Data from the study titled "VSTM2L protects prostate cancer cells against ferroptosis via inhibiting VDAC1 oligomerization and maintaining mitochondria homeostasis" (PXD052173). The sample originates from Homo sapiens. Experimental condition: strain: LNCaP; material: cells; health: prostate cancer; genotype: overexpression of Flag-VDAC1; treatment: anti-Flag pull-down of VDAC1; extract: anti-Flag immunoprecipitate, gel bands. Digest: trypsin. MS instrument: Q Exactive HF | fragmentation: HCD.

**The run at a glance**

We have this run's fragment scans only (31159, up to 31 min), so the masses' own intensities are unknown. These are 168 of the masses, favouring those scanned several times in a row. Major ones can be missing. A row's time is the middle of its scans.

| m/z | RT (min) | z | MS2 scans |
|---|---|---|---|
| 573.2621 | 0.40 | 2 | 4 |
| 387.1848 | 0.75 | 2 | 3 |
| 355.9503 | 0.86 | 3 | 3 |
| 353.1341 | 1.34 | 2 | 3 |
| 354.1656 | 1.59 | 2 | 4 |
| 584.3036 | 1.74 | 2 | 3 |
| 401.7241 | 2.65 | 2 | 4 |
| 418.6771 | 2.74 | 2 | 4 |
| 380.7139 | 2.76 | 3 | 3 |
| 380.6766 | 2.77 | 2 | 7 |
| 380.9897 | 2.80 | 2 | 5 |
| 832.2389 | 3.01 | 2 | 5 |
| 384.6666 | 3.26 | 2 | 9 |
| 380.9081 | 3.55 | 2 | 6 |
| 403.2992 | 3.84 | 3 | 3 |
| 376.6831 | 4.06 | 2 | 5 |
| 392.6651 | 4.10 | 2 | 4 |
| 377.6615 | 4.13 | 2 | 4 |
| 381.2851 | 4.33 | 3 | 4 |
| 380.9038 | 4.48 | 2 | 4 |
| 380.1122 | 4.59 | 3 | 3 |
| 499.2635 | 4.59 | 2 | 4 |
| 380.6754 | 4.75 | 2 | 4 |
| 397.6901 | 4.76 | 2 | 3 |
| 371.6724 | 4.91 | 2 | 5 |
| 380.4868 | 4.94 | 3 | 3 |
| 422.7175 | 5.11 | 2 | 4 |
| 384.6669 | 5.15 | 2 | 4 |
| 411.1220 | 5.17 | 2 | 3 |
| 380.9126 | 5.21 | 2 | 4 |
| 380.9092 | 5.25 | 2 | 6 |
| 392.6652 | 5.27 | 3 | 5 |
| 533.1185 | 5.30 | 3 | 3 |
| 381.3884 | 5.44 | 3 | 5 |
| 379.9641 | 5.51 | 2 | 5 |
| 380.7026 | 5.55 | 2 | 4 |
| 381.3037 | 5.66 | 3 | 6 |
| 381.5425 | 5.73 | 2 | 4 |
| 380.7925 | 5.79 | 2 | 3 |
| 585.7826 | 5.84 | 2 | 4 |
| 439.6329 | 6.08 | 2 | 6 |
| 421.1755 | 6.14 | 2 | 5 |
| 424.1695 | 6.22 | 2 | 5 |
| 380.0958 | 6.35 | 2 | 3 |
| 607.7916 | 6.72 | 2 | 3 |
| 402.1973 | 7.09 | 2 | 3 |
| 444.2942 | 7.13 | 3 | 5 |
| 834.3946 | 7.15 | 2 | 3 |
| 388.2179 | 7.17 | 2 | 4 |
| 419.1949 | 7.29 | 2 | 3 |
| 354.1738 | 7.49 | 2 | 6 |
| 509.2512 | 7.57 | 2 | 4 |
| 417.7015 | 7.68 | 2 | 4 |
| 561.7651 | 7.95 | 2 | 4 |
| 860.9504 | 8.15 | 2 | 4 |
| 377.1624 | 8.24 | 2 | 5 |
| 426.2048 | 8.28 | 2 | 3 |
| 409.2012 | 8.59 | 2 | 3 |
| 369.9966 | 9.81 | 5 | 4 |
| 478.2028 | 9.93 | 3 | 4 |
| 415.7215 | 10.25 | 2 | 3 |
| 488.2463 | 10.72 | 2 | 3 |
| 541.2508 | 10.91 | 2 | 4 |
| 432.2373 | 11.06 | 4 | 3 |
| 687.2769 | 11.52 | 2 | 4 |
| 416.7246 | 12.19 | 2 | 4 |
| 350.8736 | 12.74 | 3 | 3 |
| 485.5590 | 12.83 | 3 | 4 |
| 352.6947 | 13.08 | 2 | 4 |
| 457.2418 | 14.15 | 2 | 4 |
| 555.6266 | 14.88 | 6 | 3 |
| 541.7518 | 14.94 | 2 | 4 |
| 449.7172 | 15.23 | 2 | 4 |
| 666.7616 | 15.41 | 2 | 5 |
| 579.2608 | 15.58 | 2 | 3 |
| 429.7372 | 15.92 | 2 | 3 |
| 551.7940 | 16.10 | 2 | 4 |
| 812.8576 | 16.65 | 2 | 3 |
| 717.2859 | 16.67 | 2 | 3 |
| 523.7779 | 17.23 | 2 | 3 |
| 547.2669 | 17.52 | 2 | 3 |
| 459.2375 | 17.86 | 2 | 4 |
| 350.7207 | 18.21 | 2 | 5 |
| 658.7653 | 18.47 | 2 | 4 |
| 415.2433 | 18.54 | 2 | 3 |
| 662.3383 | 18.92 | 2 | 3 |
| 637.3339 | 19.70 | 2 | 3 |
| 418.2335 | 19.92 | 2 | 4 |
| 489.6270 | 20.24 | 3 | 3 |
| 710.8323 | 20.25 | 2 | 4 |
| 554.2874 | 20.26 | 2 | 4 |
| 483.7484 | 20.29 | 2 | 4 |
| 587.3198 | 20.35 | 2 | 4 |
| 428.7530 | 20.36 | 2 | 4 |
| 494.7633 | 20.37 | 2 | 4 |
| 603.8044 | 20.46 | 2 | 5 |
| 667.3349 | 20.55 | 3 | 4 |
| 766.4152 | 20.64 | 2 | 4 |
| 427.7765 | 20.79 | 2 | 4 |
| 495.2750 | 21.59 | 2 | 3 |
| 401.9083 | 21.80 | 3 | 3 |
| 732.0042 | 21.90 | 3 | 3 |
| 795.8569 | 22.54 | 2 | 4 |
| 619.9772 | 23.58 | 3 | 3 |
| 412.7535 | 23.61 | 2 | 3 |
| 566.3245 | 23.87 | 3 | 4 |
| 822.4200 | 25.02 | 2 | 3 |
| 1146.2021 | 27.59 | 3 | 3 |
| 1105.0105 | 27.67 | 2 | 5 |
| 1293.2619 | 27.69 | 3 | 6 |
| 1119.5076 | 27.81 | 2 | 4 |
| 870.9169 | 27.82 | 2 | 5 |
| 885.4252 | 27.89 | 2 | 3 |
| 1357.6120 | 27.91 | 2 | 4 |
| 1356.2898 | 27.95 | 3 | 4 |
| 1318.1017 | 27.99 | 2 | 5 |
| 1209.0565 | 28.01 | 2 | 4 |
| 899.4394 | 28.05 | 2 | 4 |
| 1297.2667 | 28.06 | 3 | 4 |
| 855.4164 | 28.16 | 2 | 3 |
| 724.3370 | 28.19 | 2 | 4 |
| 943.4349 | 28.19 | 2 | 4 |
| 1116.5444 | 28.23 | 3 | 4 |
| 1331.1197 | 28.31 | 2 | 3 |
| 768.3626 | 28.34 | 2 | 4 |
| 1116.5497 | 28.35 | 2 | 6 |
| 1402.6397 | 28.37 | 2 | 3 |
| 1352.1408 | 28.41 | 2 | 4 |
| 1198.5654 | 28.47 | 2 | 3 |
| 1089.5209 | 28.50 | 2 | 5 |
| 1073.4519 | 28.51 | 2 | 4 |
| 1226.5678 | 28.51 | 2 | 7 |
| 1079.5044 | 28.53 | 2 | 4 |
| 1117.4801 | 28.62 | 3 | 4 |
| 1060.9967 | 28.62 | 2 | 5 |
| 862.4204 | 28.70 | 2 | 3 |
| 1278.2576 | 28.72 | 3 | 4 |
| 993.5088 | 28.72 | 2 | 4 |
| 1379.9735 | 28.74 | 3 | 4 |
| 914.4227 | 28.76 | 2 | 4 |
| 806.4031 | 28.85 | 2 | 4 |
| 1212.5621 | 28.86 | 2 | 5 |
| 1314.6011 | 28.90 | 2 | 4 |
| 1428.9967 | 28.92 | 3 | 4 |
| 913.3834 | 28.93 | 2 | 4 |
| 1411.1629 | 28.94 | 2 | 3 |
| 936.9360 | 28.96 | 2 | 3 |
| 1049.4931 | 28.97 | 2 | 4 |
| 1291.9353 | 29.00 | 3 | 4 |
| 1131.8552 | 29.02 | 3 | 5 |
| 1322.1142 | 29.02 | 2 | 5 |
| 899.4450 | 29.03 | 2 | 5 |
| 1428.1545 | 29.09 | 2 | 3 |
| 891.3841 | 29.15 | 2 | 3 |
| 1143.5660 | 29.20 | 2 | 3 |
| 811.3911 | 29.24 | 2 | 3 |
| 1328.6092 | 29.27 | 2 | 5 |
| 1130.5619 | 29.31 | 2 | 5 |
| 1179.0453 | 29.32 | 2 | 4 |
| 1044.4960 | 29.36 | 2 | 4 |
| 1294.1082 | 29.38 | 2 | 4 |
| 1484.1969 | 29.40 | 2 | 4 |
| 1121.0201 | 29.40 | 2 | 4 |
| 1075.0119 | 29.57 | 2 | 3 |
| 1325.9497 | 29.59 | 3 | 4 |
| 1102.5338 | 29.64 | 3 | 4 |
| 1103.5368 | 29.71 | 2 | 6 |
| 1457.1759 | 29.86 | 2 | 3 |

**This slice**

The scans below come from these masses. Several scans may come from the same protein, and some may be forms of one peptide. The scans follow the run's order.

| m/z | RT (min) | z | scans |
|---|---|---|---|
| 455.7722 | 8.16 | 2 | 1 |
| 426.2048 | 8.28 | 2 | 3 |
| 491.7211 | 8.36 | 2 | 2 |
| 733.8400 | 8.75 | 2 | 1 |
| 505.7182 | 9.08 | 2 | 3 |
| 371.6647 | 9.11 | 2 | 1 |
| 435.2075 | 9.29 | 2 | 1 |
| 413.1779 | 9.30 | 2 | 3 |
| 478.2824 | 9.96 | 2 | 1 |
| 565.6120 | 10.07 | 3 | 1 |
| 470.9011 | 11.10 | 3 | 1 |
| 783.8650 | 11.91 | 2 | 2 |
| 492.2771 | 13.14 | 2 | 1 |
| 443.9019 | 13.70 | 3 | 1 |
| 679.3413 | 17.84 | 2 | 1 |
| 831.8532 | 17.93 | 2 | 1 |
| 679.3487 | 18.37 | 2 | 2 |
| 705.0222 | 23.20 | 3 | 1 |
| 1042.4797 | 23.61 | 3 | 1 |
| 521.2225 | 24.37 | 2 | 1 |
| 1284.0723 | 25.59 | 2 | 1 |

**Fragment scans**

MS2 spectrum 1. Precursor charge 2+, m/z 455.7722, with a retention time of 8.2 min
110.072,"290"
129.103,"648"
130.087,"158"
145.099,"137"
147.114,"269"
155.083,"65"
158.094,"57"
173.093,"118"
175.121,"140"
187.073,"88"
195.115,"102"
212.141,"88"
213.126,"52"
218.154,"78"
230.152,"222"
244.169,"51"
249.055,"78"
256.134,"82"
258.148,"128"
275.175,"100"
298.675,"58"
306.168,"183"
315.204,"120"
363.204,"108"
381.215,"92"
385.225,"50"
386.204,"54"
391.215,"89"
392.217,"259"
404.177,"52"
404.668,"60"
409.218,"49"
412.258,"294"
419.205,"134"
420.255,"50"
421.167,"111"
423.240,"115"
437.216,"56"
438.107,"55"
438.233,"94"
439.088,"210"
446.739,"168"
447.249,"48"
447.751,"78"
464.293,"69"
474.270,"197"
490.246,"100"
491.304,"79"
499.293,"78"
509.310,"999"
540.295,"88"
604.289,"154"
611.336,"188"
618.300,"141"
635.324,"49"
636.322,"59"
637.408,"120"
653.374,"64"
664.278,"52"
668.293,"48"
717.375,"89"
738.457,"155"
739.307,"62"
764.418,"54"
Peptide: ATTKPPPAK (prob. 99%)
Protein: Nucleolar and coiled-body phosphoprotein 1 (NOLC1, Q14978)
Peak labels: [(129.103, "y1-18"), (130.087, "y1-17"), (145.099, "a2"), (147.114, "y1"), (155.083, "b2-18"), (173.093, "b2"), (218.154, "y2"), (256.134, "b3-18"), (298.675, "b6^2"), (315.204, "y3"), (363.204, "int PPPA"), (412.258, "y4"), (420.255, "y8^2"), (499.293, "b5"), (509.310, "y5"), (637.408, "y6"), (738.457, "y7")]

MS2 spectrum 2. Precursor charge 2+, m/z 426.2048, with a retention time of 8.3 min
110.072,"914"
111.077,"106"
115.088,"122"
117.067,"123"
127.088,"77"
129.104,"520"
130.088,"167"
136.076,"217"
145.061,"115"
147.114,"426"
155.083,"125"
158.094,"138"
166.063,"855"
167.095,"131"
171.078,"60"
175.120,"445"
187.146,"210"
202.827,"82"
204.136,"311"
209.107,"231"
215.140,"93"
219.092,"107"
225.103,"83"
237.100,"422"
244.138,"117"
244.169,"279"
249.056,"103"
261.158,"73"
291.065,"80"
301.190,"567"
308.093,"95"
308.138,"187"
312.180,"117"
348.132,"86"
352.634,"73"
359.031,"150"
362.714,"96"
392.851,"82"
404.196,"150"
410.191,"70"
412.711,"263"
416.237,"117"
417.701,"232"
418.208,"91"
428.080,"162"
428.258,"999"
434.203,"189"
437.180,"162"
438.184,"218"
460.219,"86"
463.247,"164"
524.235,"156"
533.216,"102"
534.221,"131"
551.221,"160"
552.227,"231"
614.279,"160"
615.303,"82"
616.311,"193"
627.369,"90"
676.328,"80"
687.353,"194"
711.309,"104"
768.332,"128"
Peptide: (fo)-HAAENPGK (prob. 85%)
Protein: Heterogeneous nuclear ribonucleoprotein U (HNRNPU, Q00839)
Peak labels: [(110.072, "Imm-H"), (111.077, "Imm-H 13C"), (129.104, "y1-18"), (130.088, "y1-17"), (147.114, "y1"), (166.063, "b1"), (204.136, "y2"), (209.107, "a2"), (219.092, "b4^2"), (237.100, "b2"), (301.190, "y3"), (308.138, "b3"), (417.701, "p-17^2"), (437.180, "b4"), (533.216, "b5-18"), (551.221, "b5"), (615.303, "y6")]

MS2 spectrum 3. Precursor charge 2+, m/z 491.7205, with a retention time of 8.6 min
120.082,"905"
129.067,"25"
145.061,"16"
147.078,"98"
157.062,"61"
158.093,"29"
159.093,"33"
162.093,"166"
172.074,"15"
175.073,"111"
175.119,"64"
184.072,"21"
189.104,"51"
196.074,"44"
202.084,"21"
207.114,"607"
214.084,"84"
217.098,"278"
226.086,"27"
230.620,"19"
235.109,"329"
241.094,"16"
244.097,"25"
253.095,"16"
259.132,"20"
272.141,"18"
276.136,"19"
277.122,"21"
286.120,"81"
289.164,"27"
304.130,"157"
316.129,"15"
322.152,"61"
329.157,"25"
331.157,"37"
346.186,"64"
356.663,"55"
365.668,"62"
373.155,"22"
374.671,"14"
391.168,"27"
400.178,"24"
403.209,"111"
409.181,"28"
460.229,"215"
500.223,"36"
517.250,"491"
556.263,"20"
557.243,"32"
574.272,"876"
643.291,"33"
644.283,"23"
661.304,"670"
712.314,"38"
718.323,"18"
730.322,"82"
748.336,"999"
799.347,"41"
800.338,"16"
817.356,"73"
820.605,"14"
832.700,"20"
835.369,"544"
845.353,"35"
Peptide: FSSSGGGGGGGR (prob. 99%)
Protein: Keratin, type I cytoskeletal 9 (KRT9, P35527) (or a close relative), a common contaminant
Peak labels: [(120.082, "Imm-F"), (145.061, "int SG"), (147.078, "int SS-28"), (157.062, "int SS-18"), (158.093, "y1-17"), (172.074, "int GGG"), (175.073, "int SS"), (175.119, "y1"), (184.072, "int SGG-18"), (202.084, "int SGG"), (207.114, "a2"), (217.098, "b2-18"), (230.620, "y6^2"), (235.109, "b2"), (259.132, "y7^2"), (289.164, "y3"), (304.130, "b3-18"), (322.152, "y9-18^2"), (329.157, "y4-17"), (331.157, "y9^2"), (346.186, "y4"), (365.668, "y10-18^2"), (374.671, "y10^2"), (391.168, "b4-18"), (403.209, "y5"), (409.181, "y11-18^2"), (460.229, "y6"), (500.223, "y7-17"), (517.250, "y7"), (557.243, "y8-17"), (574.272, "y8"), (643.291, "y9-18"), (644.283, "y9-17"), (661.304, "y9"), (730.322, "y10-18"), (748.336, "y10"), (817.356, "y11-18"), (835.369, "y11")]

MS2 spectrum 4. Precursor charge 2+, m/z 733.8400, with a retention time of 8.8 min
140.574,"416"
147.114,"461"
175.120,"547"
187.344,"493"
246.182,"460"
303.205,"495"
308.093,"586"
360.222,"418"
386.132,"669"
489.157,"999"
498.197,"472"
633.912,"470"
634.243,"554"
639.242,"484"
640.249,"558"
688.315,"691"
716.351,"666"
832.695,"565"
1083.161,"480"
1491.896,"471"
Peptide: no peptide assigned

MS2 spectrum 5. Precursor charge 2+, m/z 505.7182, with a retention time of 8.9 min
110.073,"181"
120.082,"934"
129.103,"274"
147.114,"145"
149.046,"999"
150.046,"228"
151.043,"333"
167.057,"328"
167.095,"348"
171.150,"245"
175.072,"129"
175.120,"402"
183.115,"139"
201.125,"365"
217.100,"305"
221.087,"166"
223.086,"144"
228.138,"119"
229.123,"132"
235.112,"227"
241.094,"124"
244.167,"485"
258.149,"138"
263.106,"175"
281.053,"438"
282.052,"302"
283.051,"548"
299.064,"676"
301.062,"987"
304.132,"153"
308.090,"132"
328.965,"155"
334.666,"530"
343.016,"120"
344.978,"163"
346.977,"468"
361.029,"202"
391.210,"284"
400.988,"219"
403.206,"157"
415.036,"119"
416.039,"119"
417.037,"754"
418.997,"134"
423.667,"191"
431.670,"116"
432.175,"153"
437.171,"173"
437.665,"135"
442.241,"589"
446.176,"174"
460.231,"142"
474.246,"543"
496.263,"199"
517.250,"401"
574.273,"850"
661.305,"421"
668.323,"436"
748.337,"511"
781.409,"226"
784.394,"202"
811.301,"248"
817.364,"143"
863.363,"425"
Relative to scan 3, this peptide measures about 28.00 Da heavier. Shared peaks include scan 3's y1, y5, y6, y7, y8, y9 and y10. Shifted by that mass: that scan's b2 to 263.106, y11 to 863.363.
Peptide: FS(fo)SSGGGGGGGR (prob. 70%); alternatively (fo)-FSSSGGGGGGGR (prob. 15%)
Localization is not certain.
Protein: Keratin, type I cytoskeletal 9 (KRT9, P35527) (or a close relative), a common contaminant
Peak labels for the leading candidate: [(120.082, "Imm-F"), (175.120, "y1"), (235.112, "a2"), (263.106, "b2"), (403.206, "y5"), (423.667, "y11-17^2"), (437.171, "b4"), (460.231, "y6"), (517.250, "y7"), (574.273, "y8"), (661.305, "y9"), (748.337, "y10"), (863.363, "y11")]

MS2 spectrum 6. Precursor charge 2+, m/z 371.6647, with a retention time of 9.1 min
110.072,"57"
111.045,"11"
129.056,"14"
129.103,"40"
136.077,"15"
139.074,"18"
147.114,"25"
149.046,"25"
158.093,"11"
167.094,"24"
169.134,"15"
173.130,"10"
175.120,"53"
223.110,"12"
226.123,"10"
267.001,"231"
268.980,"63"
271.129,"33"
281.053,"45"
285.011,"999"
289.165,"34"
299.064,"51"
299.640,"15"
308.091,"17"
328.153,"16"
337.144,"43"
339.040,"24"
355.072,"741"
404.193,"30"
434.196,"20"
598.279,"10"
Peptide: SGGHDNR (prob. 90%)
Protein: WD repeat-containing protein 43 (WDR43, Q15061)
Peak labels: [(110.072, "Imm-H"), (158.093, "y1-17"), (175.120, "y1"), (271.129, "y4^2"), (289.165, "y2"), (299.640, "y5^2"), (328.153, "y6^2"), (404.193, "y3"), (598.279, "y5")]

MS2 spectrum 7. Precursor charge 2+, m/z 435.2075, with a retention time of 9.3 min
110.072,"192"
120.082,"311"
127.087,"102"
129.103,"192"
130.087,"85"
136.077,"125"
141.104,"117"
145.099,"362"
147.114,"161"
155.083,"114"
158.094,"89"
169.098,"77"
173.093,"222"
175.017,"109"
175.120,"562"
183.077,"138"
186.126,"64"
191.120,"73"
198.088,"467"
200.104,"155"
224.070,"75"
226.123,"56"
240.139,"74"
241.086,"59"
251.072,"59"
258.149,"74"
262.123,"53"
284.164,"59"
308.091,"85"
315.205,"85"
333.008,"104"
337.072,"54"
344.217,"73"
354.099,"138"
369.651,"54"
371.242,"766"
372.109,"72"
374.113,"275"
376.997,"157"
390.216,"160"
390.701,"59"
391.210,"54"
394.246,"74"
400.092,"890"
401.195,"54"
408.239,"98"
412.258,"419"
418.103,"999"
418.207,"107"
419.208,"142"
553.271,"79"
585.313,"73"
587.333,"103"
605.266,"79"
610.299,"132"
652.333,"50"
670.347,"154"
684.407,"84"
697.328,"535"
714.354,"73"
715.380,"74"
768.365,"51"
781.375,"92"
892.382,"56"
Peptide: TASGYGGTR (prob. 99%)
Protein: Store-operated calcium entry-associated regulatory factor (SARAF, Q96BY9)
Peak labels: [(136.077, "Imm-Y"), (145.099, "a2"), (155.083, "b2-18"), (158.094, "y1-17"), (173.093, "b2"), (175.120, "y1"), (390.216, "y4"), (553.271, "y5"), (610.299, "y6"), (697.328, "y7"), (768.365, "y8")]

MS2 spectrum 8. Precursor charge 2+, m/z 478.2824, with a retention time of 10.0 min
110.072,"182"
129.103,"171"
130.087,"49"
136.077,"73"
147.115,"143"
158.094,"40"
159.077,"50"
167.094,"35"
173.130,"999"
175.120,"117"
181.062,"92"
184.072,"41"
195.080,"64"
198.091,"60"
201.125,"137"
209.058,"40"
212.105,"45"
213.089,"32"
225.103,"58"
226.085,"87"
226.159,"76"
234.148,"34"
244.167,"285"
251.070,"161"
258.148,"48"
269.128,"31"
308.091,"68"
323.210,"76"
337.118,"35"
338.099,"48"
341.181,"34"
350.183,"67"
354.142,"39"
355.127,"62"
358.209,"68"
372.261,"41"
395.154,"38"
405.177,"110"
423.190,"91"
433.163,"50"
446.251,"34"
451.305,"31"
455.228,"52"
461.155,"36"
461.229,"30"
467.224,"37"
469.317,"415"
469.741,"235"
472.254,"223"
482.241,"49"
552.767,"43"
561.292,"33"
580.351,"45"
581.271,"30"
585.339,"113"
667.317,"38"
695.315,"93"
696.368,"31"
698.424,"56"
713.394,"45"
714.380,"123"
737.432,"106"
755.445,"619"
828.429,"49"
Peptide: SLGTQPPKK (prob. 70%)
Protein: Nucleolar and coiled-body phosphoprotein 1 (NOLC1, Q14978), if the peptide is right
Peak labels: [(129.103, "y1-18"), (130.087, "y1-17"), (147.115, "y1"), (159.077, "int GT"), (173.130, "a2"), (201.125, "b2"), (226.159, "int PK"), (258.148, "b3"), (323.210, "int PPK"), (341.181, "b4-18"), (372.261, "y3"), (451.305, "y4-18"), (469.317, "y4"), (580.351, "y5-17"), (698.424, "y6"), (737.432, "y7-18"), (755.445, "y7")]
Probably mixed in: QNEINNPK, charge 2, m/z 478.74; its peaks: y2 244.167, y3 358.209, y4 472.254, y5 585.339, y6 714.380, y7 828.429

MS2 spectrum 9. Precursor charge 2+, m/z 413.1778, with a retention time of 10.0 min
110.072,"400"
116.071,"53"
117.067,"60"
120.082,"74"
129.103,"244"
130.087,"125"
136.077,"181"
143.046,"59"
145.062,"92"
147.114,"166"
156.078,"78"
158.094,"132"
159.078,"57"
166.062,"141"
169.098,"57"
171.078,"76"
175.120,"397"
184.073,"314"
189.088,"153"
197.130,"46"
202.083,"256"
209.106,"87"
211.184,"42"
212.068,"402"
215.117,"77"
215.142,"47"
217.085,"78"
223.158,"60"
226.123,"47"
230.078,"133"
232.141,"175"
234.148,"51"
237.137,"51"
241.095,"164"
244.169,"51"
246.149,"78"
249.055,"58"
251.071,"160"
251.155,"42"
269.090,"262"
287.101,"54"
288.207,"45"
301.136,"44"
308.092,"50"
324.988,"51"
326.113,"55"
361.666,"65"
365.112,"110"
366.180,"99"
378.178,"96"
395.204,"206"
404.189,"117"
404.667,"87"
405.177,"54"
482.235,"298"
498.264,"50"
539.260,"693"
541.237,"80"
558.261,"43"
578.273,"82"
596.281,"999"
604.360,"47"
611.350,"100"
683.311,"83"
Peptide: (fo)-GGSGGSYGR (prob. 90%)
Protein: Keratin, type I cytoskeletal 9 (KRT9, P35527) (or a close relative), a common contaminant
Peak labels: [(117.067, "int GS-28"), (136.077, "Imm-Y"), (143.046, "b2"), (145.062, "int GS"), (158.094, "y1-17"), (175.120, "y1"), (202.083, "a3"), (212.068, "b3-18"), (215.117, "y2-17"), (230.078, "b3"), (232.141, "y2"), (269.090, "b4-18"), (287.101, "b4"), (326.113, "b5-18"), (361.666, "y8-18^2"), (378.178, "y3-17"), (395.204, "y3"), (404.667, "p-17^2"), (482.235, "y4"), (539.260, "y5"), (578.273, "y6-18"), (596.281, "y6"), (683.311, "y7")]

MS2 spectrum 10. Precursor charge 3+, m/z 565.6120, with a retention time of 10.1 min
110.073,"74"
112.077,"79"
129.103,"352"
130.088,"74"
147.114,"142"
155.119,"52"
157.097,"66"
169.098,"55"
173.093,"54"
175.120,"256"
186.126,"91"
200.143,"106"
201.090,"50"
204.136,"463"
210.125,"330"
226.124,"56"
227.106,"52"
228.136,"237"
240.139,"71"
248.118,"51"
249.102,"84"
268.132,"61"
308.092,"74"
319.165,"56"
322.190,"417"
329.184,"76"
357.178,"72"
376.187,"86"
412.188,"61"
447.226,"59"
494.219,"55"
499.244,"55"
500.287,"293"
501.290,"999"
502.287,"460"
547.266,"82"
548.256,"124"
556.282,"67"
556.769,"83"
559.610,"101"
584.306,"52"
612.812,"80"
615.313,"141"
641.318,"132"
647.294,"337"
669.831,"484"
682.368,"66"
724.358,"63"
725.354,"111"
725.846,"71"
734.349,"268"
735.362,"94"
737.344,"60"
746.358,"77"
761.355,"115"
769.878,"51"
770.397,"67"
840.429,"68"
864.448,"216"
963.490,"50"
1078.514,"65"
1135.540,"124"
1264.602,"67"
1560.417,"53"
Peptide: (fo)-KAEGGGGGGRPGAPAAGDGK (prob. 65%); alternatively K(fo)AEGGGGGGRPGAPAAGDGK (prob. 25%)
Localization is not certain.
Protein: Heterogeneous nuclear ribonucleoprotein U (HNRNPU, Q00839)
Peak labels for the leading candidate: [(129.103, "a1"), (130.088, "y1-17"), (147.114, "y1"), (157.097, "b1"), (169.098, "int AP"), (173.093, "int AE-28"), (186.126, "y2-18"), (200.143, "a2"), (201.090, "int AE"), (204.136, "y2"), (210.125, "b2-18"), (227.106, "b5-18^2"), (228.136, "b2"), (319.165, "y3"), (329.184, "a3"), (357.178, "b3"), (376.187, "y4"), (412.188, "int PAAGD"), (447.226, "y5"), (547.266, "y13-17^2"), (559.610, "p-18^3"), (584.306, "y14^2"), (612.812, "y15^2"), (615.313, "y7"), (641.318, "y16^2"), (669.831, "y17^2"), (725.354, "y9-18"), (725.846, "y18-17^2"), (734.349, "y18^2"), (737.344, "b18-18^2"), (746.358, "b18^2"), (761.355, "y19-17^2"), (769.878, "y19^2"), (840.429, "y10"), (1264.602, "y16-17")]

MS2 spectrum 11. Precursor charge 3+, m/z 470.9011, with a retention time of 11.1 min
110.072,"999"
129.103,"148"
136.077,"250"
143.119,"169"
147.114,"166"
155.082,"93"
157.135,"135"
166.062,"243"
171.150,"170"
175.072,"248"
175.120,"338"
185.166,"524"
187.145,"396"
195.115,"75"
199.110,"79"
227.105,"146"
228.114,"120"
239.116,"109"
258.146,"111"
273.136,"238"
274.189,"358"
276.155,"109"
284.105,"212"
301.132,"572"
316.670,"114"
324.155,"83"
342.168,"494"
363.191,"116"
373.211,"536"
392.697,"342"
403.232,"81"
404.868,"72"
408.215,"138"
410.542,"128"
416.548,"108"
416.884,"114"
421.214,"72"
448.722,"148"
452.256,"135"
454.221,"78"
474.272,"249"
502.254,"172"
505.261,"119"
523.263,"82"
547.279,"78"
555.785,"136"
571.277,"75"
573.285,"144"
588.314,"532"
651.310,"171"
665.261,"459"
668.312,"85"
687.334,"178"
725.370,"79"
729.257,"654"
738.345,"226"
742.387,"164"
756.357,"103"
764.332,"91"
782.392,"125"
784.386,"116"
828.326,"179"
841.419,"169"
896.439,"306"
Peptide: YHTINGHNAEVR (prob. 99%)
Protein: Heterogeneous nuclear ribonucleoproteins A2/B1 (HNRNPA2B1, P22626)
Peak labels: [(110.072, "Imm-H"), (136.077, "Imm-Y"), (175.120, "y1"), (273.136, "a2"), (274.189, "y2"), (301.132, "b2"), (363.191, "y6^2"), (403.232, "y3"), (416.548, "y11^3"), (416.884, "y11^3 13C"), (448.722, "y8^2"), (474.272, "y4"), (505.261, "y9^2"), (547.279, "y10-17^2"), (555.785, "y10^2"), (571.277, "y5-17"), (588.314, "y5"), (668.312, "b6-18"), (725.370, "y6"), (782.392, "y7"), (896.439, "y8")]

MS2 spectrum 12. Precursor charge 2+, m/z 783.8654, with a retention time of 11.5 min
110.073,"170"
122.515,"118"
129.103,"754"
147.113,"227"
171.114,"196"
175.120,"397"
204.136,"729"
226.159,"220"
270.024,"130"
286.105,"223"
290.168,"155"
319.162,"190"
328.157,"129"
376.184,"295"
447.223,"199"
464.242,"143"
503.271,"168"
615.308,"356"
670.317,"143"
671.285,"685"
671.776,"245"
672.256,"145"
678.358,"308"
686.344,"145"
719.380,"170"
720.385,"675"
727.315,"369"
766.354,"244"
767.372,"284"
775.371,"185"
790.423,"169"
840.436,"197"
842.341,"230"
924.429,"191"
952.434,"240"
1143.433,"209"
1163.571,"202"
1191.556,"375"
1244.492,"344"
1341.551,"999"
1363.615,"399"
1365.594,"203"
Peptide: (fo)-AEGGGGGGRPGAPAAGDGK (prob. 90%)
Protein: Heterogeneous nuclear ribonucleoprotein U (HNRNPU, Q00839)
Peak labels: [(129.103, "y1-18"), (147.113, "y1"), (204.136, "y2"), (286.105, "b3"), (319.162, "y3"), (376.184, "y4"), (447.223, "y5"), (615.308, "y7"), (686.344, "y8"), (727.315, "b9"), (840.436, "y10"), (924.429, "a12"), (952.434, "b12"), (1191.556, "b15"), (1363.615, "b17")]

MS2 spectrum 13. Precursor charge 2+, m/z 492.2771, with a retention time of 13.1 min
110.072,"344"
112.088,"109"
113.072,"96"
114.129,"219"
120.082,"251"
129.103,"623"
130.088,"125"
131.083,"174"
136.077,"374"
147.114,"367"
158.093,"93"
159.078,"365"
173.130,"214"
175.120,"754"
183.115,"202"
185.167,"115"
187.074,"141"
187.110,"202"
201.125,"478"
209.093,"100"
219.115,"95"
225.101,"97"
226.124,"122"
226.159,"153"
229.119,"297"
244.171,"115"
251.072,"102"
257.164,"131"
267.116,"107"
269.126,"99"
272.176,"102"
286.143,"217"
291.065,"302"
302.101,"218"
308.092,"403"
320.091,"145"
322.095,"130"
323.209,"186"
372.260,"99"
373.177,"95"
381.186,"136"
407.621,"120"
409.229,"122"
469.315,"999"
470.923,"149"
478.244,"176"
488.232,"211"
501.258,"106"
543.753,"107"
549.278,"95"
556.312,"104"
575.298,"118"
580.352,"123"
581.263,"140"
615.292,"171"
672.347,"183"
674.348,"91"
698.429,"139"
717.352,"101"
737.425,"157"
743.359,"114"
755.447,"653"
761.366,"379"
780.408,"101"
Peptide: (fo)-SLGTQPPKK (prob. 55%); alternatively S(fo)LGTQPPKK (prob. 30%)
Localization is not certain.
Protein: Nucleolar and coiled-body phosphoprotein 1 (NOLC1, Q14978)
Peak labels for the leading candidate: [(129.103, "y1-18"), (130.088, "y1-17"), (147.114, "y1"), (201.125, "a2"), (229.119, "b2"), (286.143, "b3"), (323.209, "int PPK"), (372.260, "y3"), (469.315, "y4"), (580.352, "y5-17"), (698.429, "y6"), (737.425, "y7-18"), (755.447, "y7")]

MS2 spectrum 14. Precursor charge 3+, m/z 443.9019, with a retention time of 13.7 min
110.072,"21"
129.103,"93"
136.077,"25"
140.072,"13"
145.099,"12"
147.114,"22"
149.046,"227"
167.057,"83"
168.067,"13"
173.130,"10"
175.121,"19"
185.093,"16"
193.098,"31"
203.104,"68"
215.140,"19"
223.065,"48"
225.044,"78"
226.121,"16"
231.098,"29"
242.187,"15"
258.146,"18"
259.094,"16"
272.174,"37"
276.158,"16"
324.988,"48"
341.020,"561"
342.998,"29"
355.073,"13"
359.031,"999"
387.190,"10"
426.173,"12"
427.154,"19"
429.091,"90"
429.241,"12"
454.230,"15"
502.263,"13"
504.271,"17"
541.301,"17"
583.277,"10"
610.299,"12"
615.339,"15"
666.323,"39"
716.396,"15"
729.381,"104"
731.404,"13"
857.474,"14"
Peptide: TEELKPQVEEK (prob. 90%)
Protein: Ras GTPase-activating protein-binding protein 2 (G3BP2, Q9UN86)
Peak labels: [(129.103, "y1-18"), (147.114, "y1"), (203.104, "y3^2"), (231.098, "b2"), (258.146, "y2-18"), (276.158, "y2"), (387.190, "y3-18"), (429.241, "y7^2"), (504.271, "y4"), (541.301, "y9-18^2"), (729.381, "y6"), (857.474, "y7")]

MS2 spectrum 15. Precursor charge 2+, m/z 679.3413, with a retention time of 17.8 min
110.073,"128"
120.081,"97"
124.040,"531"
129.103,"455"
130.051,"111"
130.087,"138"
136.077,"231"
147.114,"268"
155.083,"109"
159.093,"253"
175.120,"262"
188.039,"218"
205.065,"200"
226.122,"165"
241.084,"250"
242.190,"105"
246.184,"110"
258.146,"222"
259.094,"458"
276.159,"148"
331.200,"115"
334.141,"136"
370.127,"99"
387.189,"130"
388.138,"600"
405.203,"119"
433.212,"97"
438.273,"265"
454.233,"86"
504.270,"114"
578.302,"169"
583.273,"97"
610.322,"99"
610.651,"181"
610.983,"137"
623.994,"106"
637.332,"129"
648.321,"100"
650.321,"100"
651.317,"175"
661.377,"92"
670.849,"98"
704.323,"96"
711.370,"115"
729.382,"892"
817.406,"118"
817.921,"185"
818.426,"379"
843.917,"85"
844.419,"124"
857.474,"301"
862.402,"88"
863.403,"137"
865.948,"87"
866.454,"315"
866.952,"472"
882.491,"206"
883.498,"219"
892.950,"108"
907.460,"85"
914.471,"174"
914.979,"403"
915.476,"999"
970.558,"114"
Against scan 14, this peptide measures about 27.98 Da heavier. Shared peaks include scan 14's y1, y2, y4, y6 and y7.
Peptide: (fo)-TEELKPQVEEK (prob. 85%)
Protein: Ras GTPase-activating protein-binding protein 2 (G3BP2, Q9UN86)
Peak labels: [(129.103, "y1-18"), (130.051, "b1"), (130.087, "y1-17"), (147.114, "y1"), (241.084, "b2-18"), (258.146, "y2-18"), (259.094, "b2"), (276.159, "y2"), (370.127, "b3-18"), (387.189, "y3-18"), (388.138, "b3"), (405.203, "y3"), (454.233, "int PQVE"), (504.270, "y4"), (583.273, "int PQVEE"), (670.849, "p-17^2"), (711.370, "y6-18"), (729.382, "y6"), (857.474, "y7"), (970.558, "y8")]

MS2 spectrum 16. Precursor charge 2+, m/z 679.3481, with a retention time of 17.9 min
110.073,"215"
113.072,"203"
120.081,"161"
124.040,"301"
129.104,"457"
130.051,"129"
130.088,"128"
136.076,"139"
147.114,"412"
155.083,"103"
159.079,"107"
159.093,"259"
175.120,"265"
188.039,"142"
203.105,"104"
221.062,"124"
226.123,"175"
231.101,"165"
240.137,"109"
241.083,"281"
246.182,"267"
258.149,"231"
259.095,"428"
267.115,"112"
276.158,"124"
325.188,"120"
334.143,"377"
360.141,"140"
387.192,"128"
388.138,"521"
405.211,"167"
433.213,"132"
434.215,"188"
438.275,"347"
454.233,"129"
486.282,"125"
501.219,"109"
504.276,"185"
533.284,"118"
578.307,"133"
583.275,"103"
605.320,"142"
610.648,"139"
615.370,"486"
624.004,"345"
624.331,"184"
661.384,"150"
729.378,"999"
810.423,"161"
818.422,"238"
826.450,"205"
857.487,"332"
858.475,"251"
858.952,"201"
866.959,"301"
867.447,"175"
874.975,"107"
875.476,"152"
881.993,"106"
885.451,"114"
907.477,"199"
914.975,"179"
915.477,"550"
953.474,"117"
Same precursor as scan 15 and at about the same time. Shared peaks include that scan's b1, b2, b3, y1, y2, y4, y6 and y7.
Peptide: (fo)-TEELKPQVEEK (prob. 90%)
Protein: Ras GTPase-activating protein-binding protein 2 (G3BP2, Q9UN86)
Peak labels: [(129.104, "y1-18"), (130.051, "b1"), (130.088, "y1-17"), (147.114, "y1"), (231.101, "a2"), (241.083, "b2-18"), (258.149, "y2-18"), (259.095, "b2"), (276.158, "y2"), (325.188, "int PQV"), (360.141, "a3"), (387.192, "y3-18"), (388.138, "b3"), (454.233, "int PQVE"), (501.219, "b4"), (504.276, "y4"), (583.275, "int PQVEE"), (729.378, "y6"), (857.487, "y7")]

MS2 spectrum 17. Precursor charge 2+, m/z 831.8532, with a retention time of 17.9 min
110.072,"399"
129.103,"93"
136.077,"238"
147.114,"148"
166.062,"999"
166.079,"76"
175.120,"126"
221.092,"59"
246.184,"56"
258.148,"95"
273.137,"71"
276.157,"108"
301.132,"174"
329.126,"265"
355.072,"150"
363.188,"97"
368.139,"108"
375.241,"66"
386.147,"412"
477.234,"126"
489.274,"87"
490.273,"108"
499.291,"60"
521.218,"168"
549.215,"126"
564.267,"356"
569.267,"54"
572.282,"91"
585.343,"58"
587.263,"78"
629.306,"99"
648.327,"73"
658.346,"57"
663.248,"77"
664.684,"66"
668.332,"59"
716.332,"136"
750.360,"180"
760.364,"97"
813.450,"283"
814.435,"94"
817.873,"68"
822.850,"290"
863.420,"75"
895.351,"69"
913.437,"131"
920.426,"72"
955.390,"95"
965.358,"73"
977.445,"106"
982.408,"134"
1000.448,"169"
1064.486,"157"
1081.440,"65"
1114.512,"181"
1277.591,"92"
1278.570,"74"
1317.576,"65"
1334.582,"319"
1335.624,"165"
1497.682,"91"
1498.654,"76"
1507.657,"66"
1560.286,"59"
Peptide: (fo)-HYGYNSYSVSNSEK (prob. 90%)
Protein: Cathepsin B (CTSB, P07858)
Peak labels: [(110.072, "Imm-H"), (129.103, "y1-18"), (136.077, "Imm-Y"), (147.114, "y1"), (166.062, "b1"), (221.092, "int YG"), (258.148, "y2-18"), (276.157, "y2"), (301.132, "a2"), (329.126, "b2"), (363.188, "y3"), (368.139, "b3-18"), (386.147, "b3"), (477.234, "y4"), (521.218, "a4"), (549.215, "b4"), (564.267, "y5"), (663.248, "b5"), (750.360, "y7"), (822.850, "p-18^2"), (895.351, "b7-18"), (913.437, "y8"), (1000.448, "y9"), (1081.440, "b9-18"), (1114.512, "y10"), (1277.591, "y11"), (1317.576, "y12-17"), (1334.582, "y12"), (1497.682, "y13")]

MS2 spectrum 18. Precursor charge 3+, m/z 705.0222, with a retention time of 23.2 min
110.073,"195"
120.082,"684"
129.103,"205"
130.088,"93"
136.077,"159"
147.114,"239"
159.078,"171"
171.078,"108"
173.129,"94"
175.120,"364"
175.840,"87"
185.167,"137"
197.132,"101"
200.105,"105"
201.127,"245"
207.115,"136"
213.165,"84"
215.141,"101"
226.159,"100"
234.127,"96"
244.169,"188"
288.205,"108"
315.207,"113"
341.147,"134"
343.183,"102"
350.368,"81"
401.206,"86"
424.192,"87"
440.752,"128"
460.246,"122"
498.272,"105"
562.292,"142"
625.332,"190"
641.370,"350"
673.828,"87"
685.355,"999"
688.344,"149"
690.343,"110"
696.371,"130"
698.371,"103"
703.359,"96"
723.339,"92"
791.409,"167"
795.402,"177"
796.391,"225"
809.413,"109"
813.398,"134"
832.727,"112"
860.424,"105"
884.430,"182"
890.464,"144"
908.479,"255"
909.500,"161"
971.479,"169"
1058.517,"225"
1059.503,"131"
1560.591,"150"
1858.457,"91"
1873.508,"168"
Peptide: LSLSHSPSVFSSAQPQDTPK (prob. 99%)
Protein: Protein Shroom2 (SHROOM2, Q13796)
Peak labels: [(110.073, "Imm-H"), (120.082, "Imm-F"), (129.103, "y1-18"), (130.088, "y1-17"), (147.114, "y1"), (159.078, "int SA"), (173.129, "a2"), (200.105, "int AQ"), (201.127, "b2"), (244.169, "y2"), (341.147, "int PQD"), (343.183, "y6^2"), (460.246, "y4"), (625.332, "b6"), (685.355, "y6"), (791.409, "b8-18"), (795.402, "y7-18"), (796.391, "y7-17"), (809.413, "b8"), (813.398, "y7"), (884.430, "y8"), (890.464, "b9-18"), (908.479, "b9"), (971.479, "y9"), (1058.517, "y10")]

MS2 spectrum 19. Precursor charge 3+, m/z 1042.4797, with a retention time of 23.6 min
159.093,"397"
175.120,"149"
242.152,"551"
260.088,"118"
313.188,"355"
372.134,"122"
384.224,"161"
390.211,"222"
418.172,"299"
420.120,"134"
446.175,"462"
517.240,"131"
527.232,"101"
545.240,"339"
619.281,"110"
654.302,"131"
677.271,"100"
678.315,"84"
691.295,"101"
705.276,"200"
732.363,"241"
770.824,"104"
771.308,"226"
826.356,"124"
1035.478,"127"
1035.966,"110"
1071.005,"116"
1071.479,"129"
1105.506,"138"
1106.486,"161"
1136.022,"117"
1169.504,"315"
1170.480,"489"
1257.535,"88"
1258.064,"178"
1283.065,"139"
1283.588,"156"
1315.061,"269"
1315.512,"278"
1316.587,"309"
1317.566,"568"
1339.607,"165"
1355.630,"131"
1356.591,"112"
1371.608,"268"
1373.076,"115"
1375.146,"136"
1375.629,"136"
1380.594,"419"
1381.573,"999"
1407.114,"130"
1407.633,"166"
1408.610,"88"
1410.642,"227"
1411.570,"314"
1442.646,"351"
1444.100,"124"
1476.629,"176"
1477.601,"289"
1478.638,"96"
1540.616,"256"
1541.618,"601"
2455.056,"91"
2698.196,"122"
Peptide: LQAALDDEEAGGRPAM(ox)EPGN(-nh3)GSLDLGGDSAGR (prob. 35%)
Protein: Heterogeneous nuclear ribonucleoprotein U (HNRNPU, Q00839), if the peptide is right
Peak labels: [(175.120, "y1"), (242.152, "b2"), (260.088, "int GDS"), (313.188, "b3"), (384.224, "b4"), (390.211, "y4"), (545.240, "y6-17"), (619.281, "y7"), (678.315, "y15^2"), (732.363, "y8"), (1035.478, "y22^2"), (1071.005, "y23^2"), (1257.535, "y26^2"), (1283.065, "y27-64^2"), (1315.061, "y27^2"), (1339.607, "y28-64^2"), (1355.630, "y15"), (1371.608, "y28^2"), (1407.114, "y29^2"), (1410.642, "y30-64^2"), (1442.646, "y30^2")]

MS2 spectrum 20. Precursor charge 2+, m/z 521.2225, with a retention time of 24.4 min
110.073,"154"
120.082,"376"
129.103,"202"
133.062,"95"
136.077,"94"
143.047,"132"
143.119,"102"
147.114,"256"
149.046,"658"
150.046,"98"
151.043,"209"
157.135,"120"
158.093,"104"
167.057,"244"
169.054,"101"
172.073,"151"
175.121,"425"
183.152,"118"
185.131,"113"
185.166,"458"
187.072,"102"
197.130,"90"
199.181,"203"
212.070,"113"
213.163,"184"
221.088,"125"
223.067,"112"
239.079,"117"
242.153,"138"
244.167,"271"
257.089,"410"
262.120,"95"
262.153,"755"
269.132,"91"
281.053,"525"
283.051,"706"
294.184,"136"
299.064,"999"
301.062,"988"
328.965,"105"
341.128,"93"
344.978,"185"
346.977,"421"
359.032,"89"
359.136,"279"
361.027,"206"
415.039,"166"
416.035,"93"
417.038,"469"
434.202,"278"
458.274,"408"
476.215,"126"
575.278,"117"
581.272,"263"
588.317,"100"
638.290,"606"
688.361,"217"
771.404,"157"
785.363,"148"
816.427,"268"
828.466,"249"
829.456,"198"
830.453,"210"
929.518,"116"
Peptide: (fo)-GGNFGFGDSR (prob. 85%)
Protein: Heterogeneous nuclear ribonucleoproteins A2/B1 (HNRNPA2B1, P22626)
Peak labels: [(120.082, "Imm-F"), (143.047, "b2"), (158.093, "y1-17"), (175.121, "y1"), (239.079, "b3-18"), (257.089, "b3"), (262.120, "int GFG"), (262.153, "y2"), (434.202, "y4"), (581.272, "y5"), (638.290, "y6"), (785.363, "y7")]

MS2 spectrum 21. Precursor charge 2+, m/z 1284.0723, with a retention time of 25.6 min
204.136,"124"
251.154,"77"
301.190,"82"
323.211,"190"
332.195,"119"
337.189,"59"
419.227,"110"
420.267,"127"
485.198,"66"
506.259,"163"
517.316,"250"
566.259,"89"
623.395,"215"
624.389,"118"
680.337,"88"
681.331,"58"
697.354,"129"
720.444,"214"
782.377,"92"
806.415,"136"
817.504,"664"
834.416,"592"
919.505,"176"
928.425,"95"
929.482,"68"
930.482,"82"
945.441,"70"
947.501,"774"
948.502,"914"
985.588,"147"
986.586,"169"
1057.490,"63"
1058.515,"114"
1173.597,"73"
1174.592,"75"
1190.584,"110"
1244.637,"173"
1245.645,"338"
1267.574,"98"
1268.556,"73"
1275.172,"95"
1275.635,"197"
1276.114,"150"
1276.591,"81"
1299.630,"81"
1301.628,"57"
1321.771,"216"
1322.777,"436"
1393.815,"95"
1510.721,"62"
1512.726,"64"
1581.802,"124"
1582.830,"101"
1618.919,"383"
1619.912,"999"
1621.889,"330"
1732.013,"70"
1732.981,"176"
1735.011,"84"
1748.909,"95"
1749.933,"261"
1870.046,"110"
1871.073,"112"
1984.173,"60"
Peptide: EIETYH(cam)NLLEGGQEDFESSGAGK (prob. 15%); alternatively EIE(cam)TYHNLLEGGQEDFESSGAGK (prob. 10%); alternatively E(cam)IETYHNLLEGGQEDFESSGAGK (prob. 10%)
Localization is not certain.
Protein: Keratin, type I cytoskeletal 9 (KRT9, P35527) (or a close relative), a common contaminant, if the peptide is right
Peak labels for the leading candidate: [(204.136, "y2"), (332.195, "y4"), (419.227, "y5"), (506.259, "y6"), (782.377, "y8"), (1057.490, "b8"), (1268.556, "y13"), (1299.630, "b10")]

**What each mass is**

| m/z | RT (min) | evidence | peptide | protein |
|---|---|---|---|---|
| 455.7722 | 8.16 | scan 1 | ATTKPPPAK | NOLC1 |
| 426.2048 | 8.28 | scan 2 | (fo)-HAAENPGK | HNRNPU |
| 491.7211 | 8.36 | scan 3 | FSSSGGGGGGGR | KRT9 (or a close relative), a contaminant |
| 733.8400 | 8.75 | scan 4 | unassigned | - |
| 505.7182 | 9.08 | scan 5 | FS(fo)SSGGGGGGGR (site uncertain) | KRT9 (or a close relative), a contaminant |
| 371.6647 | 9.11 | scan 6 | SGGHDNR | WDR43 |
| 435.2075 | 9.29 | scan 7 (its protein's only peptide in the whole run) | TASGYGGTR | SARAF (rests on one peptide) |
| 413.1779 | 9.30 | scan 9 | (fo)-GGSGGSYGR | KRT9 (or a close relative), a contaminant |
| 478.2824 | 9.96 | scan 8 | SLGTQPPKK (uncertain) | NOLC1, if the peptide is right |
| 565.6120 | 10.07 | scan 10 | (fo)-KAEGGGGGGRPGAPAAGDGK (site uncertain) | HNRNPU |
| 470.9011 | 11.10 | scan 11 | YHTINGHNAEVR | HNRNPA2B1 |
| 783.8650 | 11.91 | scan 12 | (fo)-AEGGGGGGRPGAPAAGDGK | HNRNPU |
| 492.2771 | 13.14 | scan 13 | (fo)-SLGTQPPKK (site uncertain) | NOLC1 |
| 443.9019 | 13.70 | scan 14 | TEELKPQVEEK | G3BP2 |
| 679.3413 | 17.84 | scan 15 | (fo)-TEELKPQVEEK | G3BP2 |
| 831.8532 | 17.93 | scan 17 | (fo)-HYGYNSYSVSNSEK | CTSB |
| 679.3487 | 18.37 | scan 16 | (fo)-TEELKPQVEEK | G3BP2 |
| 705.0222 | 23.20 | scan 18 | LSLSHSPSVFSSAQPQDTPK | SHROOM2 |
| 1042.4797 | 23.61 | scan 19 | LQAALDDEEAGGRPAM(ox)EPGN(-nh3)GSLDLGGDSAGR (only a guess) | HNRNPU, if the peptide is right |
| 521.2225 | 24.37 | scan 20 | (fo)-GGNFGFGDSR | HNRNPA2B1 |
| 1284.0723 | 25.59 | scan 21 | EIETYH(cam)NLLEGGQEDFESSGAGK (only a guess) | KRT9 (or a close relative), a contaminant, if the peptide is right |

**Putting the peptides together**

- Scans 1 and 13: 2 peptides of Nucleolar and coiled-body phosphoprotein 1 (NOLC1, Q14978). These scans cover residues 303-311 and 348-356 of its 699 residues. Scan 8 may belong here too.
- Scans 2, 10 and 12: 3 peptides of Heterogeneous nuclear ribonucleoprotein U (HNRNPU, Q00839). These scans cover residues 215-234 and 517-524 of its 825 residues. Scan 19 may belong here too.
- Scans 3, 5 and 9: 2 peptides of Keratin, type I cytoskeletal 9 (KRT9, P35527), a common contaminant. These scans cover residues 35-46 and 479-487 of its 623 residues. Scan 21 may belong here too.
- Scans 11 and 20: 2 peptides of Heterogeneous nuclear ribonucleoproteins A2/B1 (HNRNPA2B1, P22626). These scans cover residues 174-185 and 204-213 of its 353 residues.